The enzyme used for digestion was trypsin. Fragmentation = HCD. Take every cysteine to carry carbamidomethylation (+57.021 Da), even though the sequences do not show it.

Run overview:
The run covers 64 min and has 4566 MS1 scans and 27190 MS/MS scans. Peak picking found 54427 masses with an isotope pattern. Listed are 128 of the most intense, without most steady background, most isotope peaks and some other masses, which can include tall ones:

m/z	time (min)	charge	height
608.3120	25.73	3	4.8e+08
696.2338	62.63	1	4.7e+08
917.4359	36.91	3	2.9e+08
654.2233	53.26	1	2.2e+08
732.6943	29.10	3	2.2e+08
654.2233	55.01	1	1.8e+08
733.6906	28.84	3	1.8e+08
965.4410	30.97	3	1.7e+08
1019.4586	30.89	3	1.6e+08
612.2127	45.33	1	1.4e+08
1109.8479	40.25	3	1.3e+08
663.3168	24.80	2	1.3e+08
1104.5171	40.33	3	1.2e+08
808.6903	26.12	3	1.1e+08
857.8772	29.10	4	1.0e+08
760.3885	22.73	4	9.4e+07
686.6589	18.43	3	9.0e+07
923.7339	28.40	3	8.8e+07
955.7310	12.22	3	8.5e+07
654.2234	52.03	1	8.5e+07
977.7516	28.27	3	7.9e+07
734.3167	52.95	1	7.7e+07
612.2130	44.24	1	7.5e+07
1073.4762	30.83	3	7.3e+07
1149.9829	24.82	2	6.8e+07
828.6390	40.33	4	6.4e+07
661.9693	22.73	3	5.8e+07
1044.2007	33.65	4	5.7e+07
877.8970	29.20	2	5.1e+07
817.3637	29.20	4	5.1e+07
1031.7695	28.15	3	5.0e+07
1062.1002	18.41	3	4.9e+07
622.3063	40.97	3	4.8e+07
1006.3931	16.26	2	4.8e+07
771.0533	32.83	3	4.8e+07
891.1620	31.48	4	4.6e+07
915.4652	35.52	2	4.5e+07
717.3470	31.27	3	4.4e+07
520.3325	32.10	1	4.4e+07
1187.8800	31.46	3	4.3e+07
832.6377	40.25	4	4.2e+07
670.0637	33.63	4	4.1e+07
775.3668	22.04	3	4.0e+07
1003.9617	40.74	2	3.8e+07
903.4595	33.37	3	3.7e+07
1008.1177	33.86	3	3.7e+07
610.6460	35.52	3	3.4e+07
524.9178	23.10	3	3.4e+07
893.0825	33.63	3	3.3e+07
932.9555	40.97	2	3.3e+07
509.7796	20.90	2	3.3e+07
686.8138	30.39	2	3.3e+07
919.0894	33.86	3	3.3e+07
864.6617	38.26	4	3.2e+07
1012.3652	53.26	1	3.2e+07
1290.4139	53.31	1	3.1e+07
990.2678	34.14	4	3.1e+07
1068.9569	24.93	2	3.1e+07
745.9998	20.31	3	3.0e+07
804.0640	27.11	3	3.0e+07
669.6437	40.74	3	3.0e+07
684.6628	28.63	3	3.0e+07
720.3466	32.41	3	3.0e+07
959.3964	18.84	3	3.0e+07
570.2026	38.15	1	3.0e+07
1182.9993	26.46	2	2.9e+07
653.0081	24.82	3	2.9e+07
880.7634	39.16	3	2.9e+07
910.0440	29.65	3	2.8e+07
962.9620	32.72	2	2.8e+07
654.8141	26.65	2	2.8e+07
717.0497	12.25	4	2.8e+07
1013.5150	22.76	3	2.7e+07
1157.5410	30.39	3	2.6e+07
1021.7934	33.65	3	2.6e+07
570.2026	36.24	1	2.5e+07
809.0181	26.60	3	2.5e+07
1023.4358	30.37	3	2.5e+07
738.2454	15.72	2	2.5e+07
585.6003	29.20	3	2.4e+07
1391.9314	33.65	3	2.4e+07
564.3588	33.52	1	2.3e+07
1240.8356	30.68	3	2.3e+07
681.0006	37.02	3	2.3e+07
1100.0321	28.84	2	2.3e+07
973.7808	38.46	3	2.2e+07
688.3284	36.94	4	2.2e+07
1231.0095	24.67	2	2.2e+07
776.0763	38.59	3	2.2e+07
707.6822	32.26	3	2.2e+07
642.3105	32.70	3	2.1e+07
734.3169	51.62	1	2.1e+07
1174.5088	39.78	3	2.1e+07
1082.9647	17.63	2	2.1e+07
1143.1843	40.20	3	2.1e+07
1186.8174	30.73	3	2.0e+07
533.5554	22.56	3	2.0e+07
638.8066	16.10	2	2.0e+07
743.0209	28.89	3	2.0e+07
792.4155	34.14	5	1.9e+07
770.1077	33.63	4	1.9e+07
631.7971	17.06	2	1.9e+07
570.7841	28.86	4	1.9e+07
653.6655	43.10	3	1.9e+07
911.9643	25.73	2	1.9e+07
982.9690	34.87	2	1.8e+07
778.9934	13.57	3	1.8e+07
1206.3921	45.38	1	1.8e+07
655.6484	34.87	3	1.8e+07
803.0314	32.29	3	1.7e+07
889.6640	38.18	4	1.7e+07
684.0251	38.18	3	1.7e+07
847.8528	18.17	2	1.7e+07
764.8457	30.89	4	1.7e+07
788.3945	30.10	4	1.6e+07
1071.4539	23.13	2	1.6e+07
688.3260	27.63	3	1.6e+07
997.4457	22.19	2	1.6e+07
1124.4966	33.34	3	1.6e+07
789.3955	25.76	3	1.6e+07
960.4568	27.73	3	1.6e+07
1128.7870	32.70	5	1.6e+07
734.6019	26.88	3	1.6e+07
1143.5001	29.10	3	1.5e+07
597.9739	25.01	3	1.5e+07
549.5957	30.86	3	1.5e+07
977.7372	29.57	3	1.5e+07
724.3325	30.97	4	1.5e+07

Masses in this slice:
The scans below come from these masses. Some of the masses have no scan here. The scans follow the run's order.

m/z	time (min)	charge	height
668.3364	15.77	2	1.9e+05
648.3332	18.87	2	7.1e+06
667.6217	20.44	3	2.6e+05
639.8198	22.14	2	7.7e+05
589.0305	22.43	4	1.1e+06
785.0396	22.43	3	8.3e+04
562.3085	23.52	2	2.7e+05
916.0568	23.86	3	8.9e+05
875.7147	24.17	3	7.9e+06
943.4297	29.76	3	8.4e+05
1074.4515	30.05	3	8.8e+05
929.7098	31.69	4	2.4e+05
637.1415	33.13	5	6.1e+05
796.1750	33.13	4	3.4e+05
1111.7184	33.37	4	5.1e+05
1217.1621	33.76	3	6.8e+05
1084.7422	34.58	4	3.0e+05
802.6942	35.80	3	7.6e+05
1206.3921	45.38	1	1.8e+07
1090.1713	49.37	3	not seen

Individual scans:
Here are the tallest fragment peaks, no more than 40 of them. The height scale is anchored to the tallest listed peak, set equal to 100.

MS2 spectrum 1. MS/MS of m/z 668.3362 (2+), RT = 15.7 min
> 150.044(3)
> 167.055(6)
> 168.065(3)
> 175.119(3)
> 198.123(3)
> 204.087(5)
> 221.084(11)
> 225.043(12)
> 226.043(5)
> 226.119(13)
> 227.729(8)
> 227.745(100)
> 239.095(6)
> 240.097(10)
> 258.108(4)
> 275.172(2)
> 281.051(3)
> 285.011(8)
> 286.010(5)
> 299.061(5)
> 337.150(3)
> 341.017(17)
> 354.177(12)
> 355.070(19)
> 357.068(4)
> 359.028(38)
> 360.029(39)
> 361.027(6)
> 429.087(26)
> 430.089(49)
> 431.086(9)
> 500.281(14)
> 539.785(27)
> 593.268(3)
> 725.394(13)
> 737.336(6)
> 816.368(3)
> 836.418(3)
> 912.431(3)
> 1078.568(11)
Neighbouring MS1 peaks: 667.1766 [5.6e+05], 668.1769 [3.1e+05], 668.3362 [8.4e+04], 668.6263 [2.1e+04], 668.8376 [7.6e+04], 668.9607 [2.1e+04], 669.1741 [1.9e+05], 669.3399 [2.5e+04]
Ions assigned:
275.172: y2 +QK
500.281: y4 +PQ
725.394: y6 +PQ
1078.568: y9 +PQQ
539.785: y9++
258.108: b2 +EQ
836.418: y7-NH3
240.097: b2-H2O
337.150: b3-H2O
593.268: b5-H2O
Top hit: EQPQQPQPQQK
Match probability: 90%

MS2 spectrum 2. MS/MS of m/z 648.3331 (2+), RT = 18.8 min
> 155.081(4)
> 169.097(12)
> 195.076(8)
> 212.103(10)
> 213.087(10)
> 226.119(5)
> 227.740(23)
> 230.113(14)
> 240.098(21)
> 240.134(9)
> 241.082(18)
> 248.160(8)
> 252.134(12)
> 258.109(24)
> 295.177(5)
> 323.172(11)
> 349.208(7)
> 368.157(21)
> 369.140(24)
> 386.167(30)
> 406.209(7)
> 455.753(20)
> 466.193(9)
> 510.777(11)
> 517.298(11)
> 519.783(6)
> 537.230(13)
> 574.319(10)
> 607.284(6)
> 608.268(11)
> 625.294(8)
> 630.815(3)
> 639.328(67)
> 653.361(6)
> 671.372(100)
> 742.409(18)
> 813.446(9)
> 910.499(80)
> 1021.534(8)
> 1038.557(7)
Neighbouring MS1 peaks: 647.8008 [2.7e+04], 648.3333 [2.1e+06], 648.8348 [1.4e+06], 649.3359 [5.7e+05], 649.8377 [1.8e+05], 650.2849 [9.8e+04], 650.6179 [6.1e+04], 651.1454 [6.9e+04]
Ions assigned:
248.160: y2 +TK
349.208: y3 +T
517.298: y5 +PA
574.319: y6 +G
671.372: y7 +P
742.409: y8 +A
813.446: y9 +A
910.499: y10 +P
455.753: y10++
1038.557: y11 +Q
519.783: y11++
258.109: b2 +QE
386.167: b3 +Q
625.294: b6 +PAA
653.361: y7-H2O
1021.534: y11-NH3
510.777: y11-H2O++
240.098: b2-H2O
241.082: b2-NH3
368.157: b3-H2O
369.140: b3-NH3
466.193: b4-NH3
537.230: b5-NH3
607.284: b6-H2O
608.268: b6-NH3
230.113: a2
639.328: p-H2O++
155.081: internal PG
169.097: internal PA
226.119: internal QP
240.134: internal PAA
252.134: internal PGP
323.172: internal APGP
Top hit: QEQPAAPGPATTK
Match probability: 99%

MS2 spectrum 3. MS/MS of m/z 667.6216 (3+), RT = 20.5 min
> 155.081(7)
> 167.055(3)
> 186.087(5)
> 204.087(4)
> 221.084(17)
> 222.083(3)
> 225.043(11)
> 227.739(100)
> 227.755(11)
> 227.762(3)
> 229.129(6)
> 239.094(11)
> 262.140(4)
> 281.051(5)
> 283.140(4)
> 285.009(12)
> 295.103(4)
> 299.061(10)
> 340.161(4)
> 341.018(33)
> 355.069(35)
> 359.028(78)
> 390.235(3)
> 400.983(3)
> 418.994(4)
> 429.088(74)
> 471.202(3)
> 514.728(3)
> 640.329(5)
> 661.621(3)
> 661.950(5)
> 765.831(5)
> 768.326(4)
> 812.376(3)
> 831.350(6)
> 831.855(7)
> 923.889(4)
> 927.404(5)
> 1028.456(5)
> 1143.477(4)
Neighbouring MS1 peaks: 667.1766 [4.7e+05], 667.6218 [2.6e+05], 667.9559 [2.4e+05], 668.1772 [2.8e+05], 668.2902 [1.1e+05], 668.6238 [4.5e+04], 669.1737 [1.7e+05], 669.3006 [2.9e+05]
Ions assigned:
262.140: y2 +DK
390.235: y3 +K
640.329: y5 +SY
812.376: y7 +GD
927.404: y8 +D
1028.456: y9 +T
514.728: y9++
1143.477: y10 +D
765.831: y14++
831.350: y15++ +M
923.889: y17++ +GQ
155.081: b2 +GP
340.161: b4 +GQ
471.202: b5 +M
661.621: p-H2O+++
661.950: p-NH3+++
831.855: y15++ 13C
Top hit: GPGQMTTNADTDGDSYKDK
Match probability: 90%

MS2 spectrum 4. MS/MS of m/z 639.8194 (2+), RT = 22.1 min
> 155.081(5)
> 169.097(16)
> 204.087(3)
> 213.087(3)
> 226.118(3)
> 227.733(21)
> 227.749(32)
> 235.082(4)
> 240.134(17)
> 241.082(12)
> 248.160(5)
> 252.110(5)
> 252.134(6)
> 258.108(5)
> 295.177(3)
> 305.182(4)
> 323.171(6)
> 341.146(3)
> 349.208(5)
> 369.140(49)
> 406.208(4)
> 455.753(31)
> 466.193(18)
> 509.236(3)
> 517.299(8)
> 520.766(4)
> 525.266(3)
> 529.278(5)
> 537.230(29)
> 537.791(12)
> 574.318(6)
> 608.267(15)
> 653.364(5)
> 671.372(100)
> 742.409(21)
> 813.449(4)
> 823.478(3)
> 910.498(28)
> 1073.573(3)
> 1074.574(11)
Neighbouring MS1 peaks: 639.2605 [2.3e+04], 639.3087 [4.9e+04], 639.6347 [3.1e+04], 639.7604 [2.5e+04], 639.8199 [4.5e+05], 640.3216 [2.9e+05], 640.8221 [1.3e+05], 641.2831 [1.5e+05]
Against scan 2, this peptide measures about 17.03 Da lighter. Recurring here: scan 2's y3, y5, y6, y7, y8, y9, y10 and y10++. Moved by the same mass: that scan's b2 to 241.082, b3 to 369.140, b6 to 608.267.
Ions assigned:
248.160: y2 +TK
349.208: y3 +T
517.299: y5 +PA
574.318: y6 +G
671.372: y7 +P
742.409: y8 +A
813.449: y9 +A
910.498: y10 +P
455.753: y10++
241.082: b2 +[-17.0265]-QE
369.140: b3 +Q
466.193: b4 +P
537.230: b5 +A
608.267: b6 +A
653.364: y7-H2O
213.087: a2
341.146: a3
509.236: a5
155.081: internal PG
169.097: internal PA
226.118: internal QP
240.134: internal PAA
252.134: internal PGP
258.108: internal EQ
323.171: internal APGP
525.266: internal PGPATT
Top hit: [-17.0265]-QEQPAAPGPATTK
Match probability: 99%

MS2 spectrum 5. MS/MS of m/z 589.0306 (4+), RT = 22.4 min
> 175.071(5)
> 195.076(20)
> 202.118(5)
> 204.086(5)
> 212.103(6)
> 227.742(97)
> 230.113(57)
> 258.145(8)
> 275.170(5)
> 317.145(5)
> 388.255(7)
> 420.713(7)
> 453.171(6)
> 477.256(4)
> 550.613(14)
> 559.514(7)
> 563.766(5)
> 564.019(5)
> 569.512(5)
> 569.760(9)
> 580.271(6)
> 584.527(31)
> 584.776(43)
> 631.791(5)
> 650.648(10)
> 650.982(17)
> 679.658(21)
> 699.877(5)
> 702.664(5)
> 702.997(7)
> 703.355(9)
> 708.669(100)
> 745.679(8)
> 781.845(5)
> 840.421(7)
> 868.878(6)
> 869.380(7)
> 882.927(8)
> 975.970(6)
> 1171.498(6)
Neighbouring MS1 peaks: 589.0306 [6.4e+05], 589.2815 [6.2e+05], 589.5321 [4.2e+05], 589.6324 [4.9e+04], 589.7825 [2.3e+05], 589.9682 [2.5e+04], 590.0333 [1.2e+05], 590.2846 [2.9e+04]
Ions assigned:
275.170: y2 +QK
388.255: y3 +L
703.355: y6 +AED
840.421: y7 +H
420.713: y7++
477.256: y8++ +L
550.613: y14+++
882.927: y15++ +D
650.648: y17+++ +GQ
679.658: y18+++ +S
708.669: y19+++ +S
563.766: y20++++ +Q
230.113: b2 +TQ
317.145: b3 +S
258.145: y2-NH3
212.103: b2-H2O
202.118: a2
584.527: p-H2O++++
584.776: p-NH3++++
175.071: internal SS
453.171: internal HAED
564.019: y20++++ 13C
650.982: y17+++ 13C
Top hit: TQSSGQDGRPQEELHAEDLQK
Match probability: 99%

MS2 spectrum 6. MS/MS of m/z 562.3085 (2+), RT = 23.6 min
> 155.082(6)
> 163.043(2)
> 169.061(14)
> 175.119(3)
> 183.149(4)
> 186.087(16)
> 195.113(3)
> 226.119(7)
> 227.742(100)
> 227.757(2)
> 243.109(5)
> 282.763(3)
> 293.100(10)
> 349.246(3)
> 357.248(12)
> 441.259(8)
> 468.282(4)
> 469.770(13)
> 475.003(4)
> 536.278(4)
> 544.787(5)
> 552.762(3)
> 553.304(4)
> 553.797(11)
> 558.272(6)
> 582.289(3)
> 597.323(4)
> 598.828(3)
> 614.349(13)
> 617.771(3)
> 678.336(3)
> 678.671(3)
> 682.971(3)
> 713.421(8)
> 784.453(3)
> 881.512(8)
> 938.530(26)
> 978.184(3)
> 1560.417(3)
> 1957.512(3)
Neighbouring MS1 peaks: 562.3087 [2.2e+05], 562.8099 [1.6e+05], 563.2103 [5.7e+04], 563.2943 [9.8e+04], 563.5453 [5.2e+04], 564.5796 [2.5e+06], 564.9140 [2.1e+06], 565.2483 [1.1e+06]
Ions assigned:
357.248: y3 +PLK
614.349: y5 +QE
713.421: y6 +V
784.453: y7 +A
881.512: y8 +P
441.259: y8++
938.530: y9 +G
469.770: y9++
186.087: b2 +GQ
243.109: b3 +G
468.282: y4-H2O
597.323: y5-NH3
169.061: b2-NH3
553.304: p-H2O++
553.797: p-NH3++
155.082: internal GP
226.119: internal GPA
Top hit: GQGPAVQEPLK
Match probability: 99%

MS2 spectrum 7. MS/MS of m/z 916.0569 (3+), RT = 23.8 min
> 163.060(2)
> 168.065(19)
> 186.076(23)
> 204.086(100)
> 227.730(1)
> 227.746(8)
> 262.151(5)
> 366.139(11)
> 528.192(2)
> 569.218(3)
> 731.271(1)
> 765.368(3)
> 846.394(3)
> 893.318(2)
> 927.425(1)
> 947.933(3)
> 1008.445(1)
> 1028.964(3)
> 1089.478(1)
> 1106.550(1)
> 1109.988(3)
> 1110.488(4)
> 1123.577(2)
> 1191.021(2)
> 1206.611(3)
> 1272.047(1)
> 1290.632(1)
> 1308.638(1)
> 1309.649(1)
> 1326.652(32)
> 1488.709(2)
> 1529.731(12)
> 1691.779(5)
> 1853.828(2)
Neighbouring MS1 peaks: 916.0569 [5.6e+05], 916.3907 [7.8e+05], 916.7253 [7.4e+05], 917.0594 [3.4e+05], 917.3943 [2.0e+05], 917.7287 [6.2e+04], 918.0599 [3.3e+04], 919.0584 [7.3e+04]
Ions assigned: -
Top hit: none found

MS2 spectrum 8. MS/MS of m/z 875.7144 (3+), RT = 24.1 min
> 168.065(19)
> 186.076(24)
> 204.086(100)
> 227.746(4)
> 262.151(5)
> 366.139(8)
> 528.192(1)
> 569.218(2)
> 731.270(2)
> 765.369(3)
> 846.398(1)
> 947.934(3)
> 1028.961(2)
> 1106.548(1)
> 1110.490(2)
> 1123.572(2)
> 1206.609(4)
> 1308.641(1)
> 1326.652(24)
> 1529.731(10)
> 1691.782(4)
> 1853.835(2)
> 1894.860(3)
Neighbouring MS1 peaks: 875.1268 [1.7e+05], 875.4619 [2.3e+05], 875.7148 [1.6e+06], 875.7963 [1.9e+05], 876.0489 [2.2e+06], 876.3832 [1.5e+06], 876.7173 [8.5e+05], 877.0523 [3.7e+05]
Ions assigned: -
Top hit: no peptide assigned

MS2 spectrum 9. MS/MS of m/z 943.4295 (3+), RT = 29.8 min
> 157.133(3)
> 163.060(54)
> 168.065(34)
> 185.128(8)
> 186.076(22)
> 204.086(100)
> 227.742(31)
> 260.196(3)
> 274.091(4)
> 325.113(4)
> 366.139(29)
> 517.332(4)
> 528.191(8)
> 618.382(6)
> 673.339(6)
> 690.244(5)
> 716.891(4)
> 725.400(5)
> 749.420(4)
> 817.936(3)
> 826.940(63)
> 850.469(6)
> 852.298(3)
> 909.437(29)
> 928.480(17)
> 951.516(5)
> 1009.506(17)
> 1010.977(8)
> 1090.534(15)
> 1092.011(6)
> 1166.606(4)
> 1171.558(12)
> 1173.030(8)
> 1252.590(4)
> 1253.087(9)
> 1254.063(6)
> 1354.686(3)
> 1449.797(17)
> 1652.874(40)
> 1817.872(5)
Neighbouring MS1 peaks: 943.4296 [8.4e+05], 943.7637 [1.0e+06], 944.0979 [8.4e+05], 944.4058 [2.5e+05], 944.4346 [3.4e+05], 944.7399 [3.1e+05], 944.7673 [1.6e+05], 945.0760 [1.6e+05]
Ions assigned:
260.196: y2 +LK
517.332: y5 +GTV
618.382: y6 +T
749.420: y7 +M
850.469: y8 +T
951.516: y9 +T
1166.606: y11 +TN
185.128: b2 +LA
157.133: a2
168.065: ox HexNAc-2H2O
186.076: ox HexNAc-H2O
204.086: ox HexNAc
366.139: ox HexHexNAc
528.191: ox Hex2HexNAc
673.339: Y3+++
725.400: Y0++
826.940: Y1++
928.480: Y2++
1009.506: Y3++
1090.534: Y4++
1171.558: Y5++
1449.797: Y0
1652.874: Y1
Top hit: LAVTN[+1378.4757]TTMTGTVLK
Match probability: 90%

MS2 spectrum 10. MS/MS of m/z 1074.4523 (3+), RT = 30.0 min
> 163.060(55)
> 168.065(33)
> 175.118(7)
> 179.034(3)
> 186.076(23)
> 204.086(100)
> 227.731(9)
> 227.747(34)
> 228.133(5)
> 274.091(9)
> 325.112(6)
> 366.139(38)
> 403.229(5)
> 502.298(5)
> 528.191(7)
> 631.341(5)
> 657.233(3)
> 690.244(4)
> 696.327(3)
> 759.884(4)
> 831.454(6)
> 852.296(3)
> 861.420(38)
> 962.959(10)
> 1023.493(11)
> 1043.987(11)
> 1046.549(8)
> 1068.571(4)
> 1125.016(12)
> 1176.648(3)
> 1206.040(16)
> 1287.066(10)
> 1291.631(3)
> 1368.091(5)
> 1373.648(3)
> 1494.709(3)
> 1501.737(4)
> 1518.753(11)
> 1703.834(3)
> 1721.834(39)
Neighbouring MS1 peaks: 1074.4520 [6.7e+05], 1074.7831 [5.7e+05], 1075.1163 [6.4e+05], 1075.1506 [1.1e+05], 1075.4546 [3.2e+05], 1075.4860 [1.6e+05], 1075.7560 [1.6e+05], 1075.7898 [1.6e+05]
Ions assigned:
175.118: y1 +R
403.229: y3 +LD
502.298: y4 +V
631.341: y5 +E
831.454: y7 +SI
1046.549: y9 +SQ
1291.631: y11 +NM
228.133: b2 +VQ
168.065: ox HexNAc-2H2O
186.076: ox HexNAc-H2O
204.086: ox HexNAc
366.139: ox HexHexNAc
528.191: ox Hex2HexNAc
696.327: Y3+++
759.884: Y0++
861.420: Y1++
962.959: Y2++
1043.987: Y3++
1125.016: Y4++
1206.040: Y5++
1518.753: Y0
1721.834: Y1
Top hit: VQNMSQSIEVLDR, glycosylated (about 1703 Da of glycan, composition uncertain)
Match probability: 90%

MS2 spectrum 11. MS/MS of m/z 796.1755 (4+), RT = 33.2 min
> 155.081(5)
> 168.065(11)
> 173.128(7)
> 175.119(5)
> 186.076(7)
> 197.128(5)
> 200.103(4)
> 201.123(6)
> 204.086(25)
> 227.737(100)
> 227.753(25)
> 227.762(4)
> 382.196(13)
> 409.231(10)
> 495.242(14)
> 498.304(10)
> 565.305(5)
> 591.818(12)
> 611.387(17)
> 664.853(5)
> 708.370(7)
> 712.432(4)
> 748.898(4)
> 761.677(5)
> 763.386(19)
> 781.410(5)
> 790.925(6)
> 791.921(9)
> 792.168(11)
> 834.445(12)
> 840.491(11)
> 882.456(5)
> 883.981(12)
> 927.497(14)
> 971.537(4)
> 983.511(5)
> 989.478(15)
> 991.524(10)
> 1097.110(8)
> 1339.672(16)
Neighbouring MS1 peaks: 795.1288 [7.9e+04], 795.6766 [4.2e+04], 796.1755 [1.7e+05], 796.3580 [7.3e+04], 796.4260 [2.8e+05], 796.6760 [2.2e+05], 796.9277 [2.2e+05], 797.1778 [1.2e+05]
Ions assigned:
175.119: y1 +R
409.231: y3 +PH
763.386: y7
382.196: y7++
989.478: y9 +PE
495.242: y9++
1339.672: y13
790.925: y15++ +LK
834.445: y16++ +S
883.981: y17++ +V
927.497: y18++ +S
991.524: y19++ +Q
781.410: y23+++
498.304: b4
611.387: b5 +I
712.432: b6 +T
840.491: b7 +Q
971.537: b8 +M
565.305: b10++ +GT
664.853: b12++ +AQ
708.370: b13++ +S
1097.110: b21++
591.818: b11-H2O++
748.898: b14-H2O++
791.921: p-NH3++++
155.081: internal PG
173.128: internal SL-CO
197.128: internal PV
200.103: internal AQ
201.123: internal SL
792.168: p-NH3++++ 13C
Top hit: RDILITQMGTAQSVSLKPGPVPEPGAEPHR
Match probability: 99%

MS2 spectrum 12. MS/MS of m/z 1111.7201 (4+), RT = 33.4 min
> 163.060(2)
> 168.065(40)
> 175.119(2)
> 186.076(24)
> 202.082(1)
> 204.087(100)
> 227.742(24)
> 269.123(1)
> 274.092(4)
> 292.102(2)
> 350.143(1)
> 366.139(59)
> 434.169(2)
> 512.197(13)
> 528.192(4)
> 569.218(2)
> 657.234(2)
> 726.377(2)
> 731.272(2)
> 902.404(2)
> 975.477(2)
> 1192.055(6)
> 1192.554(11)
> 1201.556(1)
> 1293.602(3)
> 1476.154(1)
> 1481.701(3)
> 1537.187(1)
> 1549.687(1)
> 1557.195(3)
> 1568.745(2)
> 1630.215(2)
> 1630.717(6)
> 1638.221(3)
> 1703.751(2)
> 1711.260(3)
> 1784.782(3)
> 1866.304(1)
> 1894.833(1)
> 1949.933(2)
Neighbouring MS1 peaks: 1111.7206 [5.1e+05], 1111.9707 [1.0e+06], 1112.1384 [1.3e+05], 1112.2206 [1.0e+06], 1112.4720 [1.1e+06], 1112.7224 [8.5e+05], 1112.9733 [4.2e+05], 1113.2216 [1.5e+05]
Ions assigned: -
Top hit: not identified

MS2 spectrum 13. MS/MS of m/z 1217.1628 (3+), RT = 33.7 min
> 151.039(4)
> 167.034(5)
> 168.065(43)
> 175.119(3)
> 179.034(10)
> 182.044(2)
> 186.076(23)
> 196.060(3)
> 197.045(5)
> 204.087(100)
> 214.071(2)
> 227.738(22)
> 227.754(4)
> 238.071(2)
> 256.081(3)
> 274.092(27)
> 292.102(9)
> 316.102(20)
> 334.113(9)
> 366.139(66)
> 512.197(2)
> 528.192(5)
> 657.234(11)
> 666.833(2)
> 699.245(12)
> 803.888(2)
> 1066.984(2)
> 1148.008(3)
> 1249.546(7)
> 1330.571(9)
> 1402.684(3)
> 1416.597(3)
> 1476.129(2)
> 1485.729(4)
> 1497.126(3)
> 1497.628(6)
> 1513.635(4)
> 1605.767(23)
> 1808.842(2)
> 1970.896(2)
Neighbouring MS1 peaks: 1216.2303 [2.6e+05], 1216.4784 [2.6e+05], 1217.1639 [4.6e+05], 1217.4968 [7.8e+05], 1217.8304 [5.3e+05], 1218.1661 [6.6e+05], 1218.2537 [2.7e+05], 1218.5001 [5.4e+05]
Ions assigned: -
Top hit: not identified

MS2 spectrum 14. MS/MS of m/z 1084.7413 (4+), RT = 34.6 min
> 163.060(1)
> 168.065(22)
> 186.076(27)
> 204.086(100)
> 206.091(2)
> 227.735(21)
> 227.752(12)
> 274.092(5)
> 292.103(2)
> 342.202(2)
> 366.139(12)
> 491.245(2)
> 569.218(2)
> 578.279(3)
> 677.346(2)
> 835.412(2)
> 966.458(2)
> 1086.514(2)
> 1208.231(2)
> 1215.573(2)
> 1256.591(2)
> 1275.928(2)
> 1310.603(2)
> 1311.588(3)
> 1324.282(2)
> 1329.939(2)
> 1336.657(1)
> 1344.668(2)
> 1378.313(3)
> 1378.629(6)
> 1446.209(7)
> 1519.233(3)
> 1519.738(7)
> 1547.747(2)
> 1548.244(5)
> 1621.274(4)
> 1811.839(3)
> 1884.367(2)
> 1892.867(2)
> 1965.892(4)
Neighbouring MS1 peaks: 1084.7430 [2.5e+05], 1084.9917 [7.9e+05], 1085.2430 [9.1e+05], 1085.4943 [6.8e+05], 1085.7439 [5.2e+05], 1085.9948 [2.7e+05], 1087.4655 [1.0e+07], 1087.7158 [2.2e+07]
Ions assigned:
491.245: y4
578.279: y5 +S
677.346: y6 +V
835.412: y8 +SA
966.458: y9 +M
342.202: b3 +DII
168.065: ox HexNAc-2H2O
186.076: ox HexNAc-H2O
204.086: ox HexNAc
366.139: ox HexHexNAc
1344.668: Y0++
1446.209: Y1++
1519.233: Y1+Fuc++
1547.747: Y2++
1519.738: Y1+Fuc++ 13C
1548.244: Y2++ 13C
Top hit: DIILHSTGHNISSVTFMSAVSSQEK carrying about 1648 Da of N-glycan of unsettled composition
Match probability: 90%

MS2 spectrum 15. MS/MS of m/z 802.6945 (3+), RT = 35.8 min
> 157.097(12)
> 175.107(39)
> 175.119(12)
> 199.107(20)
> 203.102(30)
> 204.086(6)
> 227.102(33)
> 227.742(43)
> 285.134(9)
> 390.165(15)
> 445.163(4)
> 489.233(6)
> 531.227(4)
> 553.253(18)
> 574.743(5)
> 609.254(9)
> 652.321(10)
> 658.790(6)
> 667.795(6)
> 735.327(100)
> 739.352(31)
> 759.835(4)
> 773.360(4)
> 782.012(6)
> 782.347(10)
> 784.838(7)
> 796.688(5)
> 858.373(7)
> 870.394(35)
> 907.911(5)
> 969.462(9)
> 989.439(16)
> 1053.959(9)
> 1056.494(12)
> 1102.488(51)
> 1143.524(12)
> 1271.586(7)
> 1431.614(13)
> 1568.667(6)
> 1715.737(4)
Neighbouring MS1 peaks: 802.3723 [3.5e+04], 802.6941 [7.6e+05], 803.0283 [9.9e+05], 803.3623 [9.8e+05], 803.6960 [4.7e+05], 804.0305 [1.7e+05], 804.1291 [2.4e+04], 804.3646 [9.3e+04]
Ions assigned:
175.119: y1 +R
553.253: y4 +CFA
652.321: y5 +V
739.352: y6 +S
870.394: y7 +M
969.462: y8 +V
1056.494: y9 +S
1143.524: y10 +S
1271.586: y11 +Q
1431.614: y12 +C
1568.667: y13 +H
784.838: y13++
1715.737: y14 +F
858.373: y14++
907.911: y15++ +V
989.439: y16++ +Y
1053.959: y17++ +E
1102.488: y18++ +P
735.327: y18+++
203.102: b2 +TT
759.835: b13-H2O++
175.107: a2
796.688: p-H2O+++
199.107: internal TP
227.102: internal PE
285.134: internal FH
390.165: internal PEY
445.163: internal FHC
489.233: internal PEYV
773.360: internal PEYVFH
Top hit: TTPEYVFHCQSSVMSVCFAR
Match probability: 99%

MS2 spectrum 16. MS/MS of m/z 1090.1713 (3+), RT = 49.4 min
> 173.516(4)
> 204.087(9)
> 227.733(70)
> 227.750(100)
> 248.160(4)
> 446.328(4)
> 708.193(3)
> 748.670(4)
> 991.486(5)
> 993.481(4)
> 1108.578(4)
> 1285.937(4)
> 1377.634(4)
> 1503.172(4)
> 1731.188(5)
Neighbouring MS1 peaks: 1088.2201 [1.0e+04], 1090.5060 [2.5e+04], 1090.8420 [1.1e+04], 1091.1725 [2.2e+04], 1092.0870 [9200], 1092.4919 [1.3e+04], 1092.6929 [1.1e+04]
Ions assigned:
248.160: y2 +TK
991.486: y9
1108.578: b10
1503.172: y26-H2O++
Top hit: SGTIFDNFLITNDEAYAEEFGNETWGVTK
Match probability: 60%

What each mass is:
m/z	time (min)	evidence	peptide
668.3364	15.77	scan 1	EQPQQPQPQQK
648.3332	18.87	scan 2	QEQPAAPGPATTK
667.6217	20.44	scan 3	GPGQMTTNADTDGDSYKDK
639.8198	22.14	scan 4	[-17.0265]-QEQPAAPGPATTK
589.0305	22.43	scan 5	TQSSGQDGRPQEELHAEDLQK
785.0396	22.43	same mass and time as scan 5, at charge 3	TQSSGQDGRPQEELHAEDLQK
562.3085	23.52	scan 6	GQGPAVQEPLK
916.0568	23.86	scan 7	not assigned
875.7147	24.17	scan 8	not assigned
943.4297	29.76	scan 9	LAVTN[+1378.4757]TTMTGTVLK
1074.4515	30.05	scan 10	VQNMSQSIEVLDR with an N-glycan of about 1703 Da, composition not settled
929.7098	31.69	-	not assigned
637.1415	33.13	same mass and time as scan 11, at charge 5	RDILITQMGTAQSVSLKPGPVPEPGAEPHR
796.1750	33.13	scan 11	RDILITQMGTAQSVSLKPGPVPEPGAEPHR
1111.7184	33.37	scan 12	not assigned
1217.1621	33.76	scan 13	not assigned
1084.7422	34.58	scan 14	DIILHSTGHNISSVTFMSAVSSQEK, glycosylated (about 1648 Da of glycan, composition uncertain)
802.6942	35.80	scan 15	TTPEYVFHCQSSVMSVCFAR
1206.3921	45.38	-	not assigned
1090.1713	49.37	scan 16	SGTIFDNFLITNDEAYAEEFGNETWGVTK (uncertain)